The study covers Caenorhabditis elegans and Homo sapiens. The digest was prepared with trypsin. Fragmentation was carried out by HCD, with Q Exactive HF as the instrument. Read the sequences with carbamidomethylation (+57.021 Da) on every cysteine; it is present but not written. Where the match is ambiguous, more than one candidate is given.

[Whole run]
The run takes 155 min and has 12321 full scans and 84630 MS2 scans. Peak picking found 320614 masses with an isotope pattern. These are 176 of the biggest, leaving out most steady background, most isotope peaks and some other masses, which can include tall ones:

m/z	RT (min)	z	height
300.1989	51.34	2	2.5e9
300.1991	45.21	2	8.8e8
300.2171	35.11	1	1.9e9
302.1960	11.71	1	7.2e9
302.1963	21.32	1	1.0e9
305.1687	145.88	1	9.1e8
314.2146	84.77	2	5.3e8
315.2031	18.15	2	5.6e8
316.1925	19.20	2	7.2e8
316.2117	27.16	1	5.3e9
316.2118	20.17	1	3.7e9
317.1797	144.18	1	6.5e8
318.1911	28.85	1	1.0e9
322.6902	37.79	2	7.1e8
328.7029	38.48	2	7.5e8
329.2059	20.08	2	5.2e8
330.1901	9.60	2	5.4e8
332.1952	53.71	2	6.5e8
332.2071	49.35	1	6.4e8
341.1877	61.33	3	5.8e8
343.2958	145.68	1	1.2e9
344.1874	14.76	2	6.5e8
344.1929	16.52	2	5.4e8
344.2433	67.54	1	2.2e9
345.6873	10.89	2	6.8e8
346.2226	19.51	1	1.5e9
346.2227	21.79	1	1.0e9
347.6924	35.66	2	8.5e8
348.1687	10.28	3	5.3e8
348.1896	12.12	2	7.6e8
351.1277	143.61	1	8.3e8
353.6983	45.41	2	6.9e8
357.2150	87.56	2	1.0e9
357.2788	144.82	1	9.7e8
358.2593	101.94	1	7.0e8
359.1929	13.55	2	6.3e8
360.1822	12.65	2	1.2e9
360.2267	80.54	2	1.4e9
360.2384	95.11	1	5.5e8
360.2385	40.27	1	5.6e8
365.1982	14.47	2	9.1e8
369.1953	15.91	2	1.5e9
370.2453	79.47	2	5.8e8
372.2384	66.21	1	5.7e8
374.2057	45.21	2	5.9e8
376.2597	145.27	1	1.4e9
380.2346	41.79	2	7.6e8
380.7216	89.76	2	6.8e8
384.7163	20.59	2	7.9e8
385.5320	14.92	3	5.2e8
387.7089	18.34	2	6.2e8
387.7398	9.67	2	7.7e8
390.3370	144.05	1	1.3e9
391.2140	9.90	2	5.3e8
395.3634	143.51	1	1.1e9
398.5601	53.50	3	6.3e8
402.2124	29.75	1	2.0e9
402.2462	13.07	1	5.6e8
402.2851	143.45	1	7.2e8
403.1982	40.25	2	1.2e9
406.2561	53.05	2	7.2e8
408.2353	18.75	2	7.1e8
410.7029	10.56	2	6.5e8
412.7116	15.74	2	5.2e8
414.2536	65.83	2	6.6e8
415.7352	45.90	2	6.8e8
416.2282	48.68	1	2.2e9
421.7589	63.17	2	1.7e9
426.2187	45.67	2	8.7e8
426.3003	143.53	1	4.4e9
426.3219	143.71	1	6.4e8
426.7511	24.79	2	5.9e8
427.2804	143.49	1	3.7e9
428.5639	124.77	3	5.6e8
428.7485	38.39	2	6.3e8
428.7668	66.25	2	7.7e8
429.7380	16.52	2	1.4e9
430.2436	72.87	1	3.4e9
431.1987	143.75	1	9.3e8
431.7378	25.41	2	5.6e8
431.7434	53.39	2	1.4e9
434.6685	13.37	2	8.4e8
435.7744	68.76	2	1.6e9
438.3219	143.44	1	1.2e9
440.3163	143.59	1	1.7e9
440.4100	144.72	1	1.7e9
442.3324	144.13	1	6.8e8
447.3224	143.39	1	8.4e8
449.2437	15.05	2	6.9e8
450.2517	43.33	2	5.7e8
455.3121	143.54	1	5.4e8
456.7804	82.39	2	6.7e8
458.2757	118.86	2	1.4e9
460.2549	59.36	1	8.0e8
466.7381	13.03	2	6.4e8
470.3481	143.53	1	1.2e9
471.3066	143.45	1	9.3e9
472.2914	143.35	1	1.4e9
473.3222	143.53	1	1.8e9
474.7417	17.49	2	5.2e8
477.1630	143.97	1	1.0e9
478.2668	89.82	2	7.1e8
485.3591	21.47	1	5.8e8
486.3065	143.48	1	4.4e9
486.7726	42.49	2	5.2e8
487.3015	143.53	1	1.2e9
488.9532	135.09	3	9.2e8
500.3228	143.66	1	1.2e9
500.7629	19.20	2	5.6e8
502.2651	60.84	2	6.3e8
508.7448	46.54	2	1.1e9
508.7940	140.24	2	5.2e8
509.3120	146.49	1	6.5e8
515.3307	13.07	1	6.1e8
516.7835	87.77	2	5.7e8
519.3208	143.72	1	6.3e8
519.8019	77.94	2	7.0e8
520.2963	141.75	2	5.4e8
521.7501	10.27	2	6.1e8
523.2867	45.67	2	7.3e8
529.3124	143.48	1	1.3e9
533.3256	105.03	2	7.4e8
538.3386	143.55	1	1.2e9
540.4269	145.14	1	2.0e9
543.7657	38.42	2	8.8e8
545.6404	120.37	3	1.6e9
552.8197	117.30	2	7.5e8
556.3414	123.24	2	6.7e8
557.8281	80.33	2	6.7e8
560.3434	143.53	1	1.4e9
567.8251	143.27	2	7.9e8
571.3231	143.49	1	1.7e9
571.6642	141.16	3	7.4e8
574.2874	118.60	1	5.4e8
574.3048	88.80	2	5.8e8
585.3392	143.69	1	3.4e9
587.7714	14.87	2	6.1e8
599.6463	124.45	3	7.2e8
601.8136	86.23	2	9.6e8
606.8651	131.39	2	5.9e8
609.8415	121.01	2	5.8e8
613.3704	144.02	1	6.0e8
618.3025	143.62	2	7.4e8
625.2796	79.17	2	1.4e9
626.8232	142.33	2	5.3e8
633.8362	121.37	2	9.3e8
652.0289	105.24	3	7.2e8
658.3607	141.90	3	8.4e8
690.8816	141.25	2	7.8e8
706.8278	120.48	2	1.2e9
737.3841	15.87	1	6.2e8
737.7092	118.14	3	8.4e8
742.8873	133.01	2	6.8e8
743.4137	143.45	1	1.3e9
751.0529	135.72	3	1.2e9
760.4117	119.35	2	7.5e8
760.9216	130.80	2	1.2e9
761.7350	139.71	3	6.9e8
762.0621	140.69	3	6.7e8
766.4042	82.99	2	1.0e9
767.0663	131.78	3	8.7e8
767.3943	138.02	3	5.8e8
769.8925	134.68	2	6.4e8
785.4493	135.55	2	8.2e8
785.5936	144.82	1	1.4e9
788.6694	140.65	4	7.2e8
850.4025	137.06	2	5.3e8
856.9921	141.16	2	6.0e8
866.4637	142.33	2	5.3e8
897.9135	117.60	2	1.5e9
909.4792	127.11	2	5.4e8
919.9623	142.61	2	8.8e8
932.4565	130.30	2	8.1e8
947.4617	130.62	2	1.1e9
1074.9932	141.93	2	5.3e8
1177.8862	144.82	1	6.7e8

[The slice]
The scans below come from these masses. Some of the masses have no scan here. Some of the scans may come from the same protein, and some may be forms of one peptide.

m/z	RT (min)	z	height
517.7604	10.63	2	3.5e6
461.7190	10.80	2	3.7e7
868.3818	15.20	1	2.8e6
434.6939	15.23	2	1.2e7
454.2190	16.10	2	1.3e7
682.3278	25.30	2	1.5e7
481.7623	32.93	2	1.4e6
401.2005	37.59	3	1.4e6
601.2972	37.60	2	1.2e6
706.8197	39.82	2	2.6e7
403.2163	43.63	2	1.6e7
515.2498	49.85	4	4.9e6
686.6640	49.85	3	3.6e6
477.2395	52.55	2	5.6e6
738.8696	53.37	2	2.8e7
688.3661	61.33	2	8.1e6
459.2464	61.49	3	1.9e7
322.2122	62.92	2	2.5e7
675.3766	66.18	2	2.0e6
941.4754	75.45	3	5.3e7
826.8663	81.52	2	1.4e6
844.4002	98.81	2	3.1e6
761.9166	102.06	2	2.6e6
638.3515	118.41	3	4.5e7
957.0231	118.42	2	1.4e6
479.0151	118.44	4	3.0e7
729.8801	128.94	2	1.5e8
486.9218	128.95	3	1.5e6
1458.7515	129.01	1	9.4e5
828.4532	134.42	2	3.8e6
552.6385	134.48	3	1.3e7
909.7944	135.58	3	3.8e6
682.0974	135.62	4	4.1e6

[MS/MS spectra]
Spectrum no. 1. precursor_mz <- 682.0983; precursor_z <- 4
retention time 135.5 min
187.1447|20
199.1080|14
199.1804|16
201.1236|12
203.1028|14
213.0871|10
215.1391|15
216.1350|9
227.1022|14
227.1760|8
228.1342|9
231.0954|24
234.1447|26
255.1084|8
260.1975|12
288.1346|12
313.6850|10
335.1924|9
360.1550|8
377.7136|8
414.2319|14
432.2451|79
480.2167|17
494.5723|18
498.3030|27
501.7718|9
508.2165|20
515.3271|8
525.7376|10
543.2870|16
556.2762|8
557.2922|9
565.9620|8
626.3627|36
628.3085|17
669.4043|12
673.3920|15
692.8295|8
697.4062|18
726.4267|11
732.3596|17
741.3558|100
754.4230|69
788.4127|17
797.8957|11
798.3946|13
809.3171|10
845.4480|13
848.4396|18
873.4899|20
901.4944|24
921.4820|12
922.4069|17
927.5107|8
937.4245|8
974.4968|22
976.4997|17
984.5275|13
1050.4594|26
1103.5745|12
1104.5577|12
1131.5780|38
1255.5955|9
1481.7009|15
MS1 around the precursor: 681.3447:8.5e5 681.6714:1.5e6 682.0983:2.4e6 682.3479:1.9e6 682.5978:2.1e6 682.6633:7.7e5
Peaks accounted for: 234.1447 (y2), 335.1924 (y3), 432.2451 (y4), 673.3920 (y6), 788.4127 (y7), 974.4968 (y8), 556.2762 (y9(2+)), 1255.5955 (y11), 628.3085 (y11(2+)), 692.8295 (y12(2+)), 1481.7009 (y13), 741.3558 (y13(2+)), 494.5723 (y13(3+)), 797.8957 (y14(2+)), 498.3030 (b4), 626.3627 (b5), 313.6850 (b5(2+)), 697.4062 (b6), 754.4230 (b7), 377.7136 (b7(2+)), 901.4944 (b8), 501.7718 (b9(2+)), 1131.5780 (b10), 216.1350 (y2-H2O), 414.2319 (y4-H2O), 255.1084 (b2-NH3), 984.5275 (b9-H2O), 557.2922 (b10-H2O(2+)), 669.4043 (a6), 726.4267 (a7), 873.4899 (a8), 199.1080 (int(PT)), 199.1804 (int(LL-CO)), 203.1028 (int(TE-CO)), 213.0871 (int(TE-H2O)), 227.1022 (int(PE)), 227.1760 (int(LL)), 231.0954 (int(TE)), 508.2165 (int(PESGH)), 798.3946 (y14(2+)+i)
Possible peptides:
1. DRLLQAGFTELPESGHWDIQPTSK | confident
From: Aspartyl aminopeptidase (dnpp-1, Q19087)

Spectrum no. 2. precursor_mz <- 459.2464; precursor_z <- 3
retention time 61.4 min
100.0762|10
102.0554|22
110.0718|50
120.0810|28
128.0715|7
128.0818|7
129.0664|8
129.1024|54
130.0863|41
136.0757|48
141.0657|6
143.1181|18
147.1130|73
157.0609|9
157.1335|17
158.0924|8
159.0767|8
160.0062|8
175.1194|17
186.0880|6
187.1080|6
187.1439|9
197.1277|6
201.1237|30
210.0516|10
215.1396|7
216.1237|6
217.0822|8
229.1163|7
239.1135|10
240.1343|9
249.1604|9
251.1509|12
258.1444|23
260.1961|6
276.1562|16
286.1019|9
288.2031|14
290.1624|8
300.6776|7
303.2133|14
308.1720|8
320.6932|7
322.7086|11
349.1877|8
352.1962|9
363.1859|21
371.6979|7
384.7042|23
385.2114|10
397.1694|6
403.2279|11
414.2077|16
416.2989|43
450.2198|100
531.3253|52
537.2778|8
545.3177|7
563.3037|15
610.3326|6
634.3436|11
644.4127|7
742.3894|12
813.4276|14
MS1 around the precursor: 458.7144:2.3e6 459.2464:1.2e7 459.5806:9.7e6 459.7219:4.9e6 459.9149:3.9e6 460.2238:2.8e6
Peaks accounted for: 147.1130 (y1), 276.1562 (y2), 363.1859 (y3), 450.2198 (y4), 563.3037 (y5), 634.3436 (y6), 742.3894 (b6), 371.6979 (b6(2+)), 813.4276 (b7), 129.1024 (y1-H2O), 130.0863 (y1-NH3), 258.1444 (y2-H2O), 610.3326 (b5-H2O), 249.1604 (a2), 158.0924 (int(NA-CO)), 186.0880 (int(NA)), 187.1439 (int(TL-CO)), 197.1277 (int(TL-H2O)), 201.1237 (int(IS)), 215.1396 (int(TL)), 217.0822 (int(SE)), 239.1135 (int(HT)), 251.1509 (int(LH)), 352.1962 (int(LHT)), 102.0554 (Imm-E), 110.0718 (Imm-H), 136.0757 (Imm-Y)
Possible peptides:
1. YLHTLNAISSEK | confident
From: Stomatin-1 (sto-1, Q19200)

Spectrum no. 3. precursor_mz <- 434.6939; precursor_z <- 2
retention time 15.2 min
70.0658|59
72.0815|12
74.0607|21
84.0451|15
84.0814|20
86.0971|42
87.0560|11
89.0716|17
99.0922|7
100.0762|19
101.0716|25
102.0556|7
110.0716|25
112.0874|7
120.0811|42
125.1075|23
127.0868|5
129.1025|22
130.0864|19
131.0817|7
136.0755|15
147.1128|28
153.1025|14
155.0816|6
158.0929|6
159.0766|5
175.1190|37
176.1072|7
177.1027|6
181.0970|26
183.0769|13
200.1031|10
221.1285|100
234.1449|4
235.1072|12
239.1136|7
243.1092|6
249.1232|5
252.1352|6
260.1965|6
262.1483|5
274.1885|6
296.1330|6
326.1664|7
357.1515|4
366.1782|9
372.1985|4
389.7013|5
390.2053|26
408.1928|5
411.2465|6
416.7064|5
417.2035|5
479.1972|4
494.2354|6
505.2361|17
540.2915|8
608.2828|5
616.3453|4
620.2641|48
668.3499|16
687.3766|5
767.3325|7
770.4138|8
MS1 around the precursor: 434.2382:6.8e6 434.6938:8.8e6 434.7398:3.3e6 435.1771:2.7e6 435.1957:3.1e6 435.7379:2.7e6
Peaks accounted for: 175.1190 (y1), 262.1483 (y2), 390.2053 (y3), 505.2361 (y4), 620.2641 (y5), 767.3325 (y6), 249.1232 (b2), 158.0929 (y1-NH3), 372.1985 (y3-H2O), 74.0607 (a1), 221.1285 (a2), 84.0451 (Imm-Q-NH3), 101.0716 (Imm-Q), 112.0874 (Imm-R-NH3), 120.0811 (Imm-F)
Possible peptides:
1. TFDDQSR | confident
From: Ribosome-binding protein 1 (tcc-1, Q9GRZ9)

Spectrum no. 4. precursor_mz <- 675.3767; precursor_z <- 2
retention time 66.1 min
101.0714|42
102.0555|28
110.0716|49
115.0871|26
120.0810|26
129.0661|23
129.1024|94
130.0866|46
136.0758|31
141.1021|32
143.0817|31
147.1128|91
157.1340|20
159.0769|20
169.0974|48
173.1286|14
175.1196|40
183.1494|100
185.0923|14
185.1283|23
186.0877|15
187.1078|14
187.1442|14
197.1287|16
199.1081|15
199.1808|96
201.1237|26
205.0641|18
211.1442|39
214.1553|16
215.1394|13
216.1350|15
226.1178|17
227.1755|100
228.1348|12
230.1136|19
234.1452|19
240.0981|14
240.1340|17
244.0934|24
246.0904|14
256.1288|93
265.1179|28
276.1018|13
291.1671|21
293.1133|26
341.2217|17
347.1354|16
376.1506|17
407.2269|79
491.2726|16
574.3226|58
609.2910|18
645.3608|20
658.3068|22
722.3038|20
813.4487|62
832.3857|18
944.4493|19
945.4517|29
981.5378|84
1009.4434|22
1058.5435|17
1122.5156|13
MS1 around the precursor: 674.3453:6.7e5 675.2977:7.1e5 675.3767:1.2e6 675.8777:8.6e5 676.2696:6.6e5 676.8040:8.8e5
Peaks accounted for: 147.1128 (y1), 574.3226 (y5), 645.3608 (y6), 813.4487 (y8), 407.2269 (y8(2+)), 981.5378 (y10), 491.2726 (y10(2+)), 159.0769 (b2), 256.1288 (b3), 129.1024 (y1-H2O), 130.0866 (y1-NH3), 228.1348 (a3), 240.1340 (int(APA)), 101.0714 (Imm-Q)
Possible peptides:
1. SAPIPAPAAPTTQK | confident
From: Ribosome-binding protein 1 (tcc-1, Q9GRZ9)

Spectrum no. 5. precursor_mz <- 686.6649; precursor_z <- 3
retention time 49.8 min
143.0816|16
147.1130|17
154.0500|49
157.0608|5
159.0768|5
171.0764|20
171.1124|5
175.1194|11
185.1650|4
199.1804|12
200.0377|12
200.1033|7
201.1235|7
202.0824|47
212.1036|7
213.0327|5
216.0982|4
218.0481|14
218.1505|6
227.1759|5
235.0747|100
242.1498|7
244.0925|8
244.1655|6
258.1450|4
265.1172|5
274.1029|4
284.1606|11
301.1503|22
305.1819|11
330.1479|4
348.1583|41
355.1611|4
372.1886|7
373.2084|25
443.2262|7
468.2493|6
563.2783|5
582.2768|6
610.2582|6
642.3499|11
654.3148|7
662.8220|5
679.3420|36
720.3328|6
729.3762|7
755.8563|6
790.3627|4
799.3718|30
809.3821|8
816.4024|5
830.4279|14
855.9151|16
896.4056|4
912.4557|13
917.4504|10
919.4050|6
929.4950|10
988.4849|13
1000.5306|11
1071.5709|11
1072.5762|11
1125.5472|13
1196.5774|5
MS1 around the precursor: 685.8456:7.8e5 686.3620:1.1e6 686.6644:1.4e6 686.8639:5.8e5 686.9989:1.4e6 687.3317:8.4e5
Peaks accounted for: 147.1130 (y1), 218.1505 (y2), 305.1819 (y3), 468.2493 (y4), 679.3420 (y6), 816.4024 (y7), 917.4504 (y8), 988.4849 (y9), 1125.5472 (y10), 563.2783 (y10(2+)), 1196.5774 (y11), 662.8220 (y12(2+)), 720.3328 (y13(2+)), 755.8563 (y14(2+)), 799.3718 (y15(2+)), 855.9151 (y16(2+)), 912.4557 (y17(2+)), 235.0747 (b2), 348.1583 (b3), 201.1235 (y2-NH3), 654.3148 (y12-NH3(2+)), 790.3627 (y15-H2O(2+)), 171.0764 (b2-CH4SO), 284.1606 (b3-CH4SO), 330.1479 (b3-H2O), 443.2262 (b4-H2O), 159.0768 (int(SA)), 199.1804 (int(LI-CO)), 200.1033 (int(QA)), 212.1036 (int(PN)), 216.0982 (int(DQ-CO)), 227.1759 (int(LI)), 244.0925 (int(DQ)), 274.1029 (int(SAD))
Possible peptides:
1. SM[Oxidation]LISADQAHATHPNYSAK | confident
From: Aspartyl aminopeptidase (dnpp-1, Q19087)

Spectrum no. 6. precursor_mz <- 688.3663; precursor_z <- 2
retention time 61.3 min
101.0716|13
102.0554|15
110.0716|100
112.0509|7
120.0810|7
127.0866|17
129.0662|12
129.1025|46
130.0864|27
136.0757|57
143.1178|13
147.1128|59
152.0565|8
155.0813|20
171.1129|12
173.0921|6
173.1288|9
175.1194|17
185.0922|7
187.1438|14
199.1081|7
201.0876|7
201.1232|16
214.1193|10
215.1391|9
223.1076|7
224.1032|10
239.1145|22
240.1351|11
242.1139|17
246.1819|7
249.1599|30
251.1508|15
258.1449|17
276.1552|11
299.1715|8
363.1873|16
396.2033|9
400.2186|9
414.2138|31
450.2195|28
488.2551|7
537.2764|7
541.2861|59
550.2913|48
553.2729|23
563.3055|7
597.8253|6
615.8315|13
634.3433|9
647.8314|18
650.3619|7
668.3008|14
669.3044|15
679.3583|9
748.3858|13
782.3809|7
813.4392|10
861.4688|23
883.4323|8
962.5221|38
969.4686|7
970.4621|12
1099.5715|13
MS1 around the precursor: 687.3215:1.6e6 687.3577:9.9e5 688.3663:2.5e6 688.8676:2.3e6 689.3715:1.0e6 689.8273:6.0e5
Same neutral mass as scan 2, in a different charge state and at about the same time. Recurring here: that scan's y1, y2, y3, y4, y5 and y6.
Peaks accounted for: 147.1128 (y1), 276.1552 (y2), 363.1873 (y3), 450.2195 (y4), 563.3055 (y5), 634.3433 (y6), 748.3858 (y7), 861.4688 (y8), 962.5221 (y9), 1099.5715 (y10), 550.2913 (y10(2+)), 414.2138 (b3), 129.1025 (y1-H2O), 130.0864 (y1-NH3), 258.1449 (y2-H2O), 541.2861 (y10-H2O(2+)), 597.8253 (y11-H2O(2+)), 396.2033 (b3-H2O), 249.1599 (a2), 679.3583 (precursor-H2O(2+)), 173.1288 (int(IS-CO)), 187.1438 (int(TL-CO)), 201.1232 (int(IS)), 215.1391 (int(TL)), 239.1145 (int(HT)), 251.1508 (int(LH)), 299.1715 (int(LNA)), 400.2186 (int(TLNA)), 102.0554 (Imm-E), 110.0716 (Imm-H), 136.0757 (Imm-Y)
Possible peptides:
1. YLHTLNAISSEK | confident
From: Stomatin-1 (sto-1, Q19200)

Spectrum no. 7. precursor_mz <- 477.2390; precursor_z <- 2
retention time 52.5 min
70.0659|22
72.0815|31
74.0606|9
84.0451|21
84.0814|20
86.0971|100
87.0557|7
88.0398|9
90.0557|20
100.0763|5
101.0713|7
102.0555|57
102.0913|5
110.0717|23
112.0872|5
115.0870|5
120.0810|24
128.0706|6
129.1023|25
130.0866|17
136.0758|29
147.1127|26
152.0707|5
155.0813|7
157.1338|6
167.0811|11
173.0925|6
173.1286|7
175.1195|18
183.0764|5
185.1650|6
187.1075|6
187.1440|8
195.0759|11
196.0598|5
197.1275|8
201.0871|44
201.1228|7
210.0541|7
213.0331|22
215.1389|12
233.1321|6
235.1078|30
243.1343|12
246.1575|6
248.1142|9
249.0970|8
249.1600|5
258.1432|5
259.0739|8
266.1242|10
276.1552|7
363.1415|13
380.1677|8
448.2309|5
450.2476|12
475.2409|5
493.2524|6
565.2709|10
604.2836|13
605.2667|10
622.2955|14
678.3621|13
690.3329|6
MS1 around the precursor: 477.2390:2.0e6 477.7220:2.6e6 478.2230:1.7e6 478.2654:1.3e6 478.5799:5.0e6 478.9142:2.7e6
Peaks accounted for: 90.0557 (y1), 266.1242 (b2), 380.1677 (b3), 493.2524 (b4), 622.2955 (b5), 201.0871 (y2-H2O), 248.1142 (b2-H2O), 249.0970 (b2-NH3), 363.1415 (b3-NH3), 475.2409 (b4-H2O), 604.2836 (b5-H2O), 605.2667 (b5-NH3), 101.0713 (a1), 84.0451 (Imm-E-H2O), 86.0971 (Imm-L/I), 87.0557 (Imm-N), 102.0555 (Imm-E), 110.0717 (Imm-H)
Possible peptides:
1. QHNLELEA | confident
From: Ribosome-binding protein 1 (tcc-1, Q9GRZ9)

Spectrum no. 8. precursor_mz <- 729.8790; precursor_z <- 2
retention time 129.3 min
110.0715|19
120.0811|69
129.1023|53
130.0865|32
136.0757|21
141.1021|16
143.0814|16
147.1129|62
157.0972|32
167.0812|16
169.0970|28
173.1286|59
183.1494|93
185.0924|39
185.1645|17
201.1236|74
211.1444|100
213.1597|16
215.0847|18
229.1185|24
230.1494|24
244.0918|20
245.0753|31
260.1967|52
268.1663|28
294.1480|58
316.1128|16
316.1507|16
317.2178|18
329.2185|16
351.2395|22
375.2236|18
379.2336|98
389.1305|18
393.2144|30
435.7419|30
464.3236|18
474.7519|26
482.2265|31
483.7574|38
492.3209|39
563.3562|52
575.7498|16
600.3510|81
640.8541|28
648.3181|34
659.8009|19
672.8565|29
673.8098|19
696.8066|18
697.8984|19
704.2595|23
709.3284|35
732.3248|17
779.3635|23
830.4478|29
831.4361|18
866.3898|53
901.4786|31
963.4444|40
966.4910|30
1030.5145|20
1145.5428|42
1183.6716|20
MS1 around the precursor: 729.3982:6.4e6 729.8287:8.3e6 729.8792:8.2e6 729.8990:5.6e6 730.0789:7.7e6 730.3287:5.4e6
Peaks accounted for: 147.1129 (y1), 260.1967 (y2), 317.2178 (y3), 600.3510 (y5), 830.4478 (y7), 901.4786 (y8), 1030.5145 (y9), 1145.5428 (y10), 201.1236 (b2), 129.1023 (y1-H2O), 130.0865 (y1-NH3), 173.1286 (a2), 316.1128 (int(DEA)), 316.1507 (int(SLD))
Possible peptides:
1. ISLDEATEPWGIK | confident
From: Stomatin-1 (sto-1, Q19200)

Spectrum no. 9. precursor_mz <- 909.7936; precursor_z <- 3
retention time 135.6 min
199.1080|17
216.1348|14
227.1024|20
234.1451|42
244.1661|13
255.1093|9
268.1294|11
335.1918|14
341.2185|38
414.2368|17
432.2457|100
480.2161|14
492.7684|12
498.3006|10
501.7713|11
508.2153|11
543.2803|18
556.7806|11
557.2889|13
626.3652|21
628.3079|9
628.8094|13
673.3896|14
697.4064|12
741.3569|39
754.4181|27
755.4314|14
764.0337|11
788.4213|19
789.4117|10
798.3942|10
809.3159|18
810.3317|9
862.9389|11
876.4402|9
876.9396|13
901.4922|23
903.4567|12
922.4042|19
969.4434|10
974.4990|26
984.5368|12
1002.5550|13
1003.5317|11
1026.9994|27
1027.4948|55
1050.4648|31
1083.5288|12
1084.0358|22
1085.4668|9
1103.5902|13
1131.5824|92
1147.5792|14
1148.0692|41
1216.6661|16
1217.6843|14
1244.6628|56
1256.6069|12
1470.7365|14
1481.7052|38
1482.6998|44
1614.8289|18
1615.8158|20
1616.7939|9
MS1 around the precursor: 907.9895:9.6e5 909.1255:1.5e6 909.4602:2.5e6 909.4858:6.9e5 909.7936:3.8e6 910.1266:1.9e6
Peaks accounted for: 234.1451 (y2), 335.1918 (y3), 432.2457 (y4), 673.3896 (y6), 788.4213 (y7), 974.4990 (y8), 628.3079 (y11(2+)), 1481.7052 (y13), 741.3569 (y13(2+)), 498.3006 (b4), 626.3652 (b5), 697.4064 (b6), 754.4181 (b7), 901.4922 (b8), 1002.5550 (b9), 501.7713 (b9(2+)), 1131.5824 (b10), 1244.6628 (b11), 1470.7365 (b13), 1614.8289 (b15), 876.4402 (b16(2+)), 1026.9994 (b18(2+)), 1083.5288 (b19(2+)), 1147.5792 (b20(2+)), 216.1348 (y2-H2O), 414.2368 (y4-H2O), 543.2803 (y5-NH3), 255.1093 (b2-NH3), 984.5368 (b9-H2O), 492.7684 (b9-H2O(2+)), 557.2889 (b10-H2O(2+)), 1103.5902 (a10), 1216.6661 (a11), 903.4567 (precursor-NH3(3+)), 199.1080 (int(PT)), 227.1024 (int(PE)), 508.2153 (int(PESGH)), 628.8094 (y11(2+)+i), 876.9396 (b16(2+)+i), 1027.4948 (b18(2+)+i), 1084.0358 (b19(2+)+i), 1482.6998 (y13+i)
Possible peptides:
1. DRLLQAGFTELPESGHWDIQPTSK at M+2 | confident
From: Aspartyl aminopeptidase (dnpp-1, Q19087)

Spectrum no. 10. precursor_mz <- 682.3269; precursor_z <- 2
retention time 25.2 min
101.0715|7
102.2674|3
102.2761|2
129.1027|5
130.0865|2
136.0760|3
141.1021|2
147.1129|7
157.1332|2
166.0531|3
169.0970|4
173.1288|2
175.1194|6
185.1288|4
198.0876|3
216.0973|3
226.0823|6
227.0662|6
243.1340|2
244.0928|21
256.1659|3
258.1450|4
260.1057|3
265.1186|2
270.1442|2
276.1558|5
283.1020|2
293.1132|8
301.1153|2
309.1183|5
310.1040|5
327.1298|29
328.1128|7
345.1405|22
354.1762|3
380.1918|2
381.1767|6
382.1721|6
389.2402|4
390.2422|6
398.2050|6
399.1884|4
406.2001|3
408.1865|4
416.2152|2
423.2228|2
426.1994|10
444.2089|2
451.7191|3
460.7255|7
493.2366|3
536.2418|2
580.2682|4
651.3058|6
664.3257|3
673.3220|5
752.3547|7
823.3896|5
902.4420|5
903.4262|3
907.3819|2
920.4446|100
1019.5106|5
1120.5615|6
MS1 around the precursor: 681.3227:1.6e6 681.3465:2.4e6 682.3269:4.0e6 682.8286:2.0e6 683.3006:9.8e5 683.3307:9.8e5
Peaks accounted for: 175.1194 (y1), 406.2001 (y4), 493.2366 (y5), 580.2682 (y6), 651.3058 (y7), 752.3547 (y8), 823.3896 (y9), 920.4446 (y10), 460.7255 (y10(2+)), 1019.5106 (y11), 1120.5615 (y12), 244.0928 (b2), 345.1405 (b3), 444.2089 (b4), 451.7191 (y10-H2O(2+)), 226.0823 (b2-H2O), 227.0662 (b2-NH3), 327.1298 (b3-H2O), 328.1128 (b3-NH3), 426.1994 (b4-H2O), 101.0715 (a1), 216.0973 (a2), 416.2152 (a4), 673.3220 (precursor-H2O(2+)), 141.1021 (int(PA-CO)), 169.0970 (int(PA)), 270.1442 (int(PAT))
Possible peptides:
1. QDTVPATASSSGSR | confident
From: Stomatin-1 (sto-1, Q19200)

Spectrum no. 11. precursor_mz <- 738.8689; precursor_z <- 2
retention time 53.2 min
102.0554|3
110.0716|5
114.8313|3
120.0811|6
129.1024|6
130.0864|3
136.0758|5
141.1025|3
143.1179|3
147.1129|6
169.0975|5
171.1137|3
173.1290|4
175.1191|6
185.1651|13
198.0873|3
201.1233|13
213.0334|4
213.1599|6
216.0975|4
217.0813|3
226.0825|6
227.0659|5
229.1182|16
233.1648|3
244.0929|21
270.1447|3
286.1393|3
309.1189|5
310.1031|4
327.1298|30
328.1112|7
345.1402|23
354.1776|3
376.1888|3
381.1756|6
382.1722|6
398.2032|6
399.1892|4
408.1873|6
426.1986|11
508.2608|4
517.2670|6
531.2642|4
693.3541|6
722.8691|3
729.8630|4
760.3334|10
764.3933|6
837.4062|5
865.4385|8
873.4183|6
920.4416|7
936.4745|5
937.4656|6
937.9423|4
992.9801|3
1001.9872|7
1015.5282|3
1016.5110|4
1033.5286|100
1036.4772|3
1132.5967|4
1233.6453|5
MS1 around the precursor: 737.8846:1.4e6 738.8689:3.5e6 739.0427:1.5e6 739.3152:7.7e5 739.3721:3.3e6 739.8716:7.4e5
Relative to scan 10, the neutral mass is about 113.08 Da heavier. Shared peaks include scan 10's b2 and b3. Moved by the same mass: scan 10's y6 to 693.3541 (y7 here), y7 to 764.3933 (y8 here), y8 to 865.4385 (y9 here), y9 to 936.4745 (y10 here), y10 to 1033.5286 (y11 here).
Peaks accounted for: 693.3541 (y7), 764.3933 (y8), 865.4385 (y9), 936.4745 (y10), 1033.5286 (y11), 517.2670 (y11(2+)), 1132.5967 (y12), 1233.6453 (y13), 244.0929 (b2), 345.1402 (b3), 1016.5110 (y11-NH3), 508.2608 (y11-H2O(2+)), 226.0825 (b2-H2O), 227.0659 (b2-NH3), 327.1298 (b3-H2O), 328.1112 (b3-NH3), 426.1986 (b4-H2O), 216.0975 (a2), 729.8630 (precursor-H2O(2+)), 141.1025 (int(PA-CO)), 169.0975 (int(PA)), 173.1290 (int(TV-CO)), 201.1233 (int(TV)), 217.0813 (int(DT)), 270.1447 (int(PAT))
Possible peptides:
1. QDTVPATASSSGSRL | confident
From: Stomatin-1 (sto-1, Q19200)

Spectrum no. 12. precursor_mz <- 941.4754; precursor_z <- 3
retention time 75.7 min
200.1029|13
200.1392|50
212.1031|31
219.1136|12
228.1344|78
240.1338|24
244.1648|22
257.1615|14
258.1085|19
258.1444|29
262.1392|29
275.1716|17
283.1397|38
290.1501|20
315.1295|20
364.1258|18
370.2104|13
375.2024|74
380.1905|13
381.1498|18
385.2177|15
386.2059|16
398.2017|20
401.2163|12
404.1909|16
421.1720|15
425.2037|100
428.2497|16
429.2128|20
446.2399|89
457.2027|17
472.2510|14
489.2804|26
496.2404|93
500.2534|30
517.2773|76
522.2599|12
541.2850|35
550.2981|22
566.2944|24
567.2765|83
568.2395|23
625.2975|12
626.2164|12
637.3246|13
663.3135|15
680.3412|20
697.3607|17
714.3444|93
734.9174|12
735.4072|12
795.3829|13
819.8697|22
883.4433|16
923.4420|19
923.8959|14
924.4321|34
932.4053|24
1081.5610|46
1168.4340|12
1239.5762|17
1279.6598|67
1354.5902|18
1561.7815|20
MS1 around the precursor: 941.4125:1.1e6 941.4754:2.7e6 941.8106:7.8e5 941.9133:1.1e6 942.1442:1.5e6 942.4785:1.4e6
Peaks accounted for: 244.1648 (y2), 428.2497 (y4), 1081.5610 (y10), 541.2850 (y10(2+)), 1279.6598 (y12), 1561.7815 (y15), 200.1029 (b2), 315.1295 (b3), 457.2027 (b5), 625.2975 (b7), 398.2017 (y7-NH3(2+))
Possible peptides:
1. AQDAAPAPASAAPAAPNAPTPTAQQQPSPK | fairly confident
From: Ribosome-binding protein 1 (tcc-1, Q9GRZ9)

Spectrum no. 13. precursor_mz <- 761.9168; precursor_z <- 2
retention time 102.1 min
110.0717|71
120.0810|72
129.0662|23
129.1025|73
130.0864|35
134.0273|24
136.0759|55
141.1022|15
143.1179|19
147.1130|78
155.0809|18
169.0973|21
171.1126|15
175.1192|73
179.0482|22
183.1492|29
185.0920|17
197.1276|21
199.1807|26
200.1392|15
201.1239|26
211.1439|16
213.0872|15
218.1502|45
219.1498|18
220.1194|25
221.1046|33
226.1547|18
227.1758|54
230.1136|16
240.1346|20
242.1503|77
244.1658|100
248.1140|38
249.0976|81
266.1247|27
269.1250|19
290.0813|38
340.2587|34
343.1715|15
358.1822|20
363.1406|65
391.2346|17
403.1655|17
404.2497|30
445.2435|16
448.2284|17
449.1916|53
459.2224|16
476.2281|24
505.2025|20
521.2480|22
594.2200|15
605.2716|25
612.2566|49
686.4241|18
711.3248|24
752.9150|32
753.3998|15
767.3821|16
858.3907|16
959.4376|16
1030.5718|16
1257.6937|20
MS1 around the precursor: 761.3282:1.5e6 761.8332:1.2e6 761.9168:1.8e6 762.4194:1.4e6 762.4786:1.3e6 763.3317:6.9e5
Peaks accounted for: 147.1130 (y1), 218.1502 (y2), 404.2497 (y4), 1030.5718 (y10), 1257.6937 (y12), 266.1247 (b2), 129.1025 (y1-H2O), 130.0864 (y1-NH3), 200.1392 (y2-H2O), 201.1239 (y2-NH3), 248.1140 (b2-H2O), 249.0976 (b2-NH3), 363.1406 (b3-NH3), 476.2281 (b4-NH3), 605.2716 (b5-NH3), 459.2224 (b8-H2O(2+)), 752.9150 (precursor-H2O(2+)), 753.3998 (precursor-NH3(2+)), 110.0717 (Imm-H)
Possible peptides:
1. QHNLELEAALSVAK | fairly confident
From: Ribosome-binding protein 1 (tcc-1, Q9GRZ9)

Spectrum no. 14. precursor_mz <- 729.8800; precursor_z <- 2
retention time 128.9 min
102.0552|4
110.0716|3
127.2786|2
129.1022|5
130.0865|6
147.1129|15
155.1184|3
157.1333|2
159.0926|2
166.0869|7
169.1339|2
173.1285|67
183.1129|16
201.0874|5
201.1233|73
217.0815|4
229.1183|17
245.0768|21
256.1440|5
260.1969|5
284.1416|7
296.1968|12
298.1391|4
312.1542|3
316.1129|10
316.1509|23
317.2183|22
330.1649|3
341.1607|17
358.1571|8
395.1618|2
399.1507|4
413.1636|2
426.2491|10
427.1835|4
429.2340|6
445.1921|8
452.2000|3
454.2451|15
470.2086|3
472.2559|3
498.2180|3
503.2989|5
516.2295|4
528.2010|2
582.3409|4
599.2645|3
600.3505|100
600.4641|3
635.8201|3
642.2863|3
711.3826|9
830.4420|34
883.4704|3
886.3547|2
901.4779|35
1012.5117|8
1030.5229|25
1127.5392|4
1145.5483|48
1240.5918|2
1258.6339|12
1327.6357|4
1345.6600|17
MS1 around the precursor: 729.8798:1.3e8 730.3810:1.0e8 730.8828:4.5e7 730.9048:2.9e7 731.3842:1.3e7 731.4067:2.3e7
Same precursor as scan 8 and at about the same time. Shared peaks include scan 8's y1, y2, y3, y5, y7, y8, y9 and y10.
Peaks accounted for: 147.1129 (y1), 260.1969 (y2), 317.2183 (y3), 503.2989 (y4), 600.3505 (y5), 830.4420 (y7), 901.4779 (y8), 1030.5229 (y9), 1145.5483 (y10), 1258.6339 (y11), 1345.6600 (y12), 201.1233 (b2), 429.2340 (b4), 129.1022 (y1-H2O), 130.0865 (y1-NH3), 711.3826 (y6-H2O), 883.4704 (y8-H2O), 1012.5117 (y9-H2O), 1127.5392 (y10-H2O), 183.1129 (b2-H2O), 296.1968 (b3-H2O), 173.1285 (a2), 201.0874 (int(EA)), 217.0815 (int(DE-CO)), 229.1183 (int(LD)), 245.0768 (int(DE)), 256.1440 (int(PW-CO)), 284.1416 (int(PW)), 298.1391 (int(SLD-H2O)), 316.1129 (int(DEA)), 316.1509 (int(SLD)), 341.1607 (int(PWG)), 445.1921 (int(SLDE)), 454.2451 (int(PWGI)), 102.0552 (Imm-E), 159.0926 (Imm-W)
Possible peptides:
1. ISLDEATEPWGIK | confident
From: Stomatin-1 (sto-1, Q19200)

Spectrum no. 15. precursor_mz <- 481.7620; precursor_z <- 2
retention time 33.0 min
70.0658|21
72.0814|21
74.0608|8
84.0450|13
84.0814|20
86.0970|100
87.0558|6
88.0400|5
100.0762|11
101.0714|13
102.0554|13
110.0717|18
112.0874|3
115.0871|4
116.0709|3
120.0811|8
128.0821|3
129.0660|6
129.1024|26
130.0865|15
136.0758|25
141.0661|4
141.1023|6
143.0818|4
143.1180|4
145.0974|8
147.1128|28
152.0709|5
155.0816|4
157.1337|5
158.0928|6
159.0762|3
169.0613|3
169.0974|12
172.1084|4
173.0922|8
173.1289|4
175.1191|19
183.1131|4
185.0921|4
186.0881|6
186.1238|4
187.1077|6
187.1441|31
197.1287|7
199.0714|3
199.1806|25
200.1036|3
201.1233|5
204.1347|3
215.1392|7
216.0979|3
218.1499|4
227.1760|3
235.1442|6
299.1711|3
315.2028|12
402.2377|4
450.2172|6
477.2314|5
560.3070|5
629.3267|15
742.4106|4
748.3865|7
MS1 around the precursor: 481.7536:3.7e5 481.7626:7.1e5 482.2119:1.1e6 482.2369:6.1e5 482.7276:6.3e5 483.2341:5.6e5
Peaks accounted for: 147.1128 (y1), 450.2172 (y4), 748.3865 (y7), 215.1392 (b2), 129.1024 (y1-H2O), 130.0865 (y1-NH3), 197.1287 (b2-H2O), 74.0608 (a1), 187.1441 (a2), 299.1711 (int(LNA)), 84.0450 (Imm-E-H2O), 84.0814 (Imm-K-NH3), 86.0970 (Imm-L/I), 87.0558 (Imm-N), 102.0554 (Imm-E)
Possible peptides:
1. TLNAISSEK | doubtful
From: Stomatin-1 (sto-1, Q19200), if the peptide is right

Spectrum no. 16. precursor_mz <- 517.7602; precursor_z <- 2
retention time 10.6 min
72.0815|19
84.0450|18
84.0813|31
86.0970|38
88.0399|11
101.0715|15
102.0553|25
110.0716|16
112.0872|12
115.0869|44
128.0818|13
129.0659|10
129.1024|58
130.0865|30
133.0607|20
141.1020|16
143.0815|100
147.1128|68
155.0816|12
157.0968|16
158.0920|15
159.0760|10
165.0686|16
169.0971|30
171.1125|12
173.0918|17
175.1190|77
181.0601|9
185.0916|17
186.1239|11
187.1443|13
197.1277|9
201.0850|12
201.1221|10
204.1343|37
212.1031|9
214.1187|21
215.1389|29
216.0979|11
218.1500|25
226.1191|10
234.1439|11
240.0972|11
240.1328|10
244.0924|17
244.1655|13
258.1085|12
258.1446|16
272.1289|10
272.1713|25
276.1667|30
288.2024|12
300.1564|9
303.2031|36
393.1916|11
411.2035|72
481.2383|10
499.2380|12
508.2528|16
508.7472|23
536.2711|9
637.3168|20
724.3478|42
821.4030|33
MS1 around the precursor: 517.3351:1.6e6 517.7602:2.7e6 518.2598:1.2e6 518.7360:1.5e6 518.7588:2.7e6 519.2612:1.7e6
Peaks accounted for: 147.1128 (y1), 234.1439 (y2), 536.2711 (y6), 637.3168 (y7), 724.3478 (y8), 821.4030 (y9), 411.2035 (y9(2+)), 143.0815 (b2), 214.1187 (b3), 129.1024 (y1-H2O), 130.0865 (y1-NH3), 481.2383 (b6-H2O), 115.0869 (a2), 186.1239 (a3), 216.0979 (int(SGA)), 240.1328 (int(AAP)), 84.0813 (Imm-K-NH3)
Possible peptides:
1. AAAPSTSSGASK | confident
From: Ribosome-binding protein 1 (tcc-1, Q9GRZ9)

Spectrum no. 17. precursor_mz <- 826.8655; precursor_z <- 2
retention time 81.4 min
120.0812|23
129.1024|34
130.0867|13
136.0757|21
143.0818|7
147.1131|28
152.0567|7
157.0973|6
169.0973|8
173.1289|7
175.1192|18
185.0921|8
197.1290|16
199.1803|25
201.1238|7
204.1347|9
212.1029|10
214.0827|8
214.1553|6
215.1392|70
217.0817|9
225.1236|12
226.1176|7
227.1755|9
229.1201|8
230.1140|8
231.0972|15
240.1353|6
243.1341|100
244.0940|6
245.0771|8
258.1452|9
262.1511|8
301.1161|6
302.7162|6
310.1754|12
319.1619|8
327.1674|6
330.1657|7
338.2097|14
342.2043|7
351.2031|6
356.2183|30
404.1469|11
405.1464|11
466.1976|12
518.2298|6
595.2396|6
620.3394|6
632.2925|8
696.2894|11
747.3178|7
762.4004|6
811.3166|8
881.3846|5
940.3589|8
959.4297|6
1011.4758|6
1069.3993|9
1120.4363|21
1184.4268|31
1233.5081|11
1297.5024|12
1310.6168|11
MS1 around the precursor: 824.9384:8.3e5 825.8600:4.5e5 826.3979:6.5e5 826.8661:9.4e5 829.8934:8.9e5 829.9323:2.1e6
Peaks accounted for: 147.1131 (y1), 204.1347 (y2), 319.1619 (y3), 466.1976 (y4), 595.2396 (y5), 696.2894 (y6), 811.3166 (y7), 940.3589 (y8), 1069.3993 (y9), 1184.4268 (y10), 1297.5024 (y11), 243.1341 (b2), 356.2183 (b3), 129.1024 (y1-H2O), 130.0867 (y1-NH3), 632.2925 (y6-CH4SO), 747.3178 (y7-CH4SO), 1120.4363 (y10-CH4SO), 1233.5081 (y11-CH4SO), 225.1236 (b2-H2O), 338.2097 (b3-H2O), 215.1392 (a2), 199.1803 (int(LL-CO)), 201.1238 (int(ID-CO)), 217.0817 (int(DT)), 227.1755 (int(LL)), 229.1201 (int(ID)), 231.0972 (int(TE)), 245.0771 (int(DE)), 342.2043 (int(LID))
Possible peptides:
1. ELLIDEEDTEM[Oxidation]DGK | confident
From: Differentially expressed in FDCP 8 homolog (F20H11.1, O01738)

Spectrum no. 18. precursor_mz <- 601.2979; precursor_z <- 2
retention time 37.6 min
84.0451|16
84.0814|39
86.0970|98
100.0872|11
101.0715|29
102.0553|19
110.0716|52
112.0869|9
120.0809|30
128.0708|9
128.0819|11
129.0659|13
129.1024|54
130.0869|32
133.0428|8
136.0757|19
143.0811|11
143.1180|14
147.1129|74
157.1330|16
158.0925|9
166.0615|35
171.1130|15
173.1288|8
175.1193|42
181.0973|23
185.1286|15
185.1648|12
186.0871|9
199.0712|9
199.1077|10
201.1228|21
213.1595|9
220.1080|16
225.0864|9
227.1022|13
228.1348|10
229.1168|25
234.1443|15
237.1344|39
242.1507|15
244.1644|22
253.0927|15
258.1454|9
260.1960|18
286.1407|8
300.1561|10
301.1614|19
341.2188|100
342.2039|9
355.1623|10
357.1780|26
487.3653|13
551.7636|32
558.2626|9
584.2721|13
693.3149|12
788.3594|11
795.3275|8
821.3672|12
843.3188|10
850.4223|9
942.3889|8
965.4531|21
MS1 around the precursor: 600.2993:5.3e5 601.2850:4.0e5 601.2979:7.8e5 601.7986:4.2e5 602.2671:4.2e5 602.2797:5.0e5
Peaks accounted for: 147.1129 (y1), 260.1960 (y2), 850.4223 (y7), 965.4531 (y8), 551.7636 (y9(2+)), 237.1344 (b2), 795.3275 (b7), 942.3889 (b8), 129.1024 (y1-H2O), 130.0869 (y1-NH3), 84.0451 (Imm-E-H2O), 84.0814 (Imm-K-NH3), 86.0970 (Imm-L/I), 101.0715 (Imm-Q), 102.0553 (Imm-E), 110.0716 (Imm-H), 120.0809 (Imm-F)
Possible peptides:
1. VHDGQEEFIK | confident
From: FTH domain-containing protein (CELE_F16H6.10, G5ECG9)

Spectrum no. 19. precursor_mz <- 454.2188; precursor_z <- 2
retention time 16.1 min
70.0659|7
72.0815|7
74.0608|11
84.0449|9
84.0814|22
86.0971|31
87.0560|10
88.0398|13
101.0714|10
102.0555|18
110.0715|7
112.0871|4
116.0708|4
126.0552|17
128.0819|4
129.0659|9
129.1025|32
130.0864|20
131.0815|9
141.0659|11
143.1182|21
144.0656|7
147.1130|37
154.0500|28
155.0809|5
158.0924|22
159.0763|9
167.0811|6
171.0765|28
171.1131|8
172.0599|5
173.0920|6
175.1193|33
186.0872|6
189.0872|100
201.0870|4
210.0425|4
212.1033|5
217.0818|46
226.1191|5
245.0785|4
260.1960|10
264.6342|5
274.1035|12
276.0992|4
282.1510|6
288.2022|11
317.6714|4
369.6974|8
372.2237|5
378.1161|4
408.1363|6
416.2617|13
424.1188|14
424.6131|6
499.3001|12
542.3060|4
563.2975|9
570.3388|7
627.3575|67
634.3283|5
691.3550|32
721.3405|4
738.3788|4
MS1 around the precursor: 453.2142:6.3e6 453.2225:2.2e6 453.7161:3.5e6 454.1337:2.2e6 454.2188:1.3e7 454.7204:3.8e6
Peaks accounted for: 175.1193 (y1), 288.2022 (y2), 416.2617 (y3), 563.2975 (y4), 282.1510 (y4(2+)), 634.3283 (y5), 317.6714 (y5(2+)), 691.3550 (y6), 217.0818 (b2), 274.1035 (b3), 158.0924 (y1-NH3), 499.3001 (y4-CH4SO), 570.3388 (y5-CH4SO), 627.3575 (y6-CH4SO), 189.0872 (a2), 276.0992 (int(GAM[Oxidation])), 84.0449 (Imm-E-H2O), 86.0971 (Imm-L/I), 101.0714 (Imm-Q), 102.0555 (Imm-E), 112.0871 (Imm-R-NH3)
Possible peptides:
1. SEGAM[Oxidation]QLR | confident
From: Stomatin-1 (sto-1, Q19200)

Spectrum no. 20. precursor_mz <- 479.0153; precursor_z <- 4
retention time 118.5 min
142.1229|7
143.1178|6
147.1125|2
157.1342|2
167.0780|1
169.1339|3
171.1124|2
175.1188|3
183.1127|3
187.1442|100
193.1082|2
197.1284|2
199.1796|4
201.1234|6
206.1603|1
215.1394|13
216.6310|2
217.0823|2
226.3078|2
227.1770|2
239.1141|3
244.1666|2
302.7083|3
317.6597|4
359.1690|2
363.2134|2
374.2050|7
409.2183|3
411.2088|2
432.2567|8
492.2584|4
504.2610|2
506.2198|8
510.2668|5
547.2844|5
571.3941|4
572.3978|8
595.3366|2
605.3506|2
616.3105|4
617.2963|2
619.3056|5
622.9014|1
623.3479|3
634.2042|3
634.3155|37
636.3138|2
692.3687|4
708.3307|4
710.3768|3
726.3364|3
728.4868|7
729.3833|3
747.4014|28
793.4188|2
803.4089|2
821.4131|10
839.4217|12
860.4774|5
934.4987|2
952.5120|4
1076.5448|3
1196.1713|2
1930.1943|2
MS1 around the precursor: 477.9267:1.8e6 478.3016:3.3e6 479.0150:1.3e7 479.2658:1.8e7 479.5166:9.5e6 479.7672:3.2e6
Peaks accounted for: 147.1125 (y1), 432.2567 (y3), 216.6310 (y3(2+)), 547.2844 (y4), 634.3155 (y5), 317.6597 (y5(2+)), 747.4014 (y6), 374.2050 (y6(2+)), 860.4774 (y7), 1076.5448 (y9), 595.3366 (y10(2+)), 510.2668 (y13(3+)), 793.4188 (y14(2+)), 215.1394 (b2), 623.3479 (b6), 616.3105 (y5-H2O), 617.2963 (y5-NH3), 729.3833 (y6-H2O), 197.1284 (b2-H2O), 605.3506 (b6-H2O), 187.1442 (a2), 143.1178 (int(LG-CO)), 171.1124 (int(LG)), 183.1127 (int(LS-H2O)), 199.1796 (int(IL-CO)), 201.1234 (int(LS)), 217.0823 (int(SE)), 227.1770 (int(IL)), 239.1141 (int(TH)), 359.1690 (int(SDR)), 409.2183 (int(LGTH))
Possible peptides:
1. TILGTHTLSEILSDREK | confident
From: Stomatin-1 (sto-1, Q19200)

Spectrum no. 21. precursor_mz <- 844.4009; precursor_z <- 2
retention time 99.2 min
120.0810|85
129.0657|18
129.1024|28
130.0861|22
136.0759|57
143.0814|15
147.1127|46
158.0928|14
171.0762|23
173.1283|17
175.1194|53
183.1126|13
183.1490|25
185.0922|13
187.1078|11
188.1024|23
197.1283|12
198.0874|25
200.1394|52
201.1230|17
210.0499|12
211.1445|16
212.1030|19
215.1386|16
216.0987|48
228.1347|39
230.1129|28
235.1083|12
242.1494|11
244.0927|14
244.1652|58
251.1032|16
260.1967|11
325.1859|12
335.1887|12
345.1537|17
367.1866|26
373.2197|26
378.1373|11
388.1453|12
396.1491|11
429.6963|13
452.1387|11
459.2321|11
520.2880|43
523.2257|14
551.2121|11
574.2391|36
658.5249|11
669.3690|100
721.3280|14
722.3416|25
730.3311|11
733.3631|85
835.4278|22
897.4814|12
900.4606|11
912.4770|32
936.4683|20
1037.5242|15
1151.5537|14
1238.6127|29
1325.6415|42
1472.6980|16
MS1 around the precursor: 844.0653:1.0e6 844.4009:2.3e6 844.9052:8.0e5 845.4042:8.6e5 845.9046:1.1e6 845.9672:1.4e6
Peaks accounted for: 175.1194 (y1), 373.2197 (y3), 520.2880 (y4), 722.3416 (y6), 835.4278 (y7), 936.4683 (y8), 1037.5242 (y9), 1151.5537 (y10), 1238.6127 (y11), 1325.6415 (y12), 1472.6980 (y13), 216.0987 (b2), 158.0928 (y1-NH3), 198.0874 (b2-H2O), 345.1537 (b3-H2O), 188.1024 (a2), 120.0810 (Imm-F)
Possible peptides:
1. NTFSSNTTLSDFPTR | confident
From: FTH domain-containing protein (CELE_F16H6.10, G5ECG9)

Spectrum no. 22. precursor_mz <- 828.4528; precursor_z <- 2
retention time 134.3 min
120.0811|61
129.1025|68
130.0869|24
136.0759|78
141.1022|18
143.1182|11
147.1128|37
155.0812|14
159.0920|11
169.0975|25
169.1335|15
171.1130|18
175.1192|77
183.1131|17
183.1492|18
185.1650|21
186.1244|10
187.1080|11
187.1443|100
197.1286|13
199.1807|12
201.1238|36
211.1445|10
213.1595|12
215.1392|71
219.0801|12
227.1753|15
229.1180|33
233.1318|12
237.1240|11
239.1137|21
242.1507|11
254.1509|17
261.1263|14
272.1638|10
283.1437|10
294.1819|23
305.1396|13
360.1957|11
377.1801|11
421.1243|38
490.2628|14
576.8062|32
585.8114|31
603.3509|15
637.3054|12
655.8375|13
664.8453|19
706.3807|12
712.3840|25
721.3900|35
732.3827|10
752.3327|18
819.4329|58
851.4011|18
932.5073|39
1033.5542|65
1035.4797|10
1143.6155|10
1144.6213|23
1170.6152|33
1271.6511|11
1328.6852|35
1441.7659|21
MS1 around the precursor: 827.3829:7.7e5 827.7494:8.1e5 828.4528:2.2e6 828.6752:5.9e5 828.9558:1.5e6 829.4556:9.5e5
Relative to scan 20, this peptide measures about 257.14 Da lighter. The peaks in common include scan 20's b2. Shifted by that mass, divided by the ion's charge: scan 20's y3 to 175.1192 (y1 here), y5 to 377.1801 (y3 here), y6 to 490.2628 (y4 here), y7 to 603.3509 (y5 here), y14(2+) to 664.8453 (y12(2+) here).
Peaks accounted for: 175.1192 (y1), 377.1801 (y3), 490.2628 (y4), 603.3509 (y5), 932.5073 (y8), 1033.5542 (y9), 1170.6152 (y10), 585.8114 (y10(2+)), 1271.6511 (y11), 1328.6852 (y12), 664.8453 (y12(2+)), 1441.7659 (y13), 721.3900 (y13(2+)), 215.1392 (b2), 576.8062 (y10-H2O(2+)), 655.8375 (y12-H2O(2+)), 712.3840 (y13-H2O(2+)), 197.1286 (b2-H2O), 187.1443 (a2), 143.1182 (int(LG-CO)), 171.1130 (int(LG)), 183.1131 (int(LS-H2O)), 199.1807 (int(IL-CO)), 201.1238 (int(LS)), 227.1753 (int(IL)), 239.1137 (int(TH))
Possible peptides:
1. TILGTHTLSEILSDR | confident
From: Stomatin-1 (sto-1, Q19200)

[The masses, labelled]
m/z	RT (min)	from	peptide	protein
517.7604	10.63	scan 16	AAAPSTSSGASK	tcc-1
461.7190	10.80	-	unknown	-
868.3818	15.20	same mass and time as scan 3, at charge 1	TFDDQSR	tcc-1
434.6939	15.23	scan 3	TFDDQSR	tcc-1
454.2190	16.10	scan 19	SEGAM[Oxidation]QLR	sto-1
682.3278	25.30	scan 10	QDTVPATASSSGSR	sto-1
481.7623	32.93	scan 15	TLNAISSEK (only a guess)	sto-1, if the peptide is right
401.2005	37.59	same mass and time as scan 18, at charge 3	VHDGQEEFIK	FTH domain-containing protein (G5ECG9)
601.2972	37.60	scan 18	VHDGQEEFIK	FTH domain-containing protein (G5ECG9)
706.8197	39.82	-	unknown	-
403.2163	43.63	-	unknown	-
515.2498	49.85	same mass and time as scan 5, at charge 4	SM[Oxidation]LISADQAHATHPNYSAK	dnpp-1
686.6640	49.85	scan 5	SM[Oxidation]LISADQAHATHPNYSAK	dnpp-1
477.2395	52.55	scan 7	QHNLELEA	tcc-1
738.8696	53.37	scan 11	QDTVPATASSSGSRL	sto-1
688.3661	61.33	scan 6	YLHTLNAISSEK	sto-1
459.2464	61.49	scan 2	YLHTLNAISSEK	sto-1
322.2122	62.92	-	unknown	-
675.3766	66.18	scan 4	SAPIPAPAAPTTQK	tcc-1
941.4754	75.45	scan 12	AQDAAPAPASAAPAAPNAPTPTAQQQPSPK	tcc-1
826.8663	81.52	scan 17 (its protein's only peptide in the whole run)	ELLIDEEDTEM[Oxidation]DGK	F20H11.1 (rests on one peptide)
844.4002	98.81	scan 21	NTFSSNTTLSDFPTR	FTH domain-containing protein (G5ECG9)
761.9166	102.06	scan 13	QHNLELEAALSVAK	tcc-1
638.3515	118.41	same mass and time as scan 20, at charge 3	TILGTHTLSEILSDREK	sto-1
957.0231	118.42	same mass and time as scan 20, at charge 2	TILGTHTLSEILSDREK	sto-1
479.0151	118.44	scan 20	TILGTHTLSEILSDREK	sto-1
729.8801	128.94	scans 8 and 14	ISLDEATEPWGIK	sto-1
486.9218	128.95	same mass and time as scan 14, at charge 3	ISLDEATEPWGIK	sto-1
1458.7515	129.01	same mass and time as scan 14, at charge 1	ISLDEATEPWGIK	sto-1
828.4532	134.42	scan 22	TILGTHTLSEILSDR	sto-1
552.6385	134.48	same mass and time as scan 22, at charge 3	TILGTHTLSEILSDR	sto-1
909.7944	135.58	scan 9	DRLLQAGFTELPESGHWDIQPTSK at M+2	dnpp-1
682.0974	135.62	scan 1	DRLLQAGFTELPESGHWDIQPTSK	dnpp-1

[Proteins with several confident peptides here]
- Scans 1, 5 and 9: 2 peptides of Aspartyl aminopeptidase (dnpp-1, Q19087). These scans cover residues 38-61 and 337-355 of its 470 residues.
- Scans 2, 6, 8, 10, 11, 14, 19, 20 and 22: 7 peptides of Stomatin-1 (sto-1, Q19200). These scans cover residues 162-178, 185-197, 253-272 and 316-330 of its 330 residues. Scan 15 may belong here too.
- Scans 3, 4, 7, 12, 13 and 16: 6 peptides of Ribosome-binding protein 1 (tcc-1, Q9GRZ9). These scans cover residues 74-103, 126-139, 371-384, 502-513 and 574-580 of its 676 residues.
- Scans 18 and 21: 2 peptides of FTH domain-containing protein (CELE_F16H6.10, G5ECG9). These scans cover residues 57-66 and 251-265 of its 270 residues.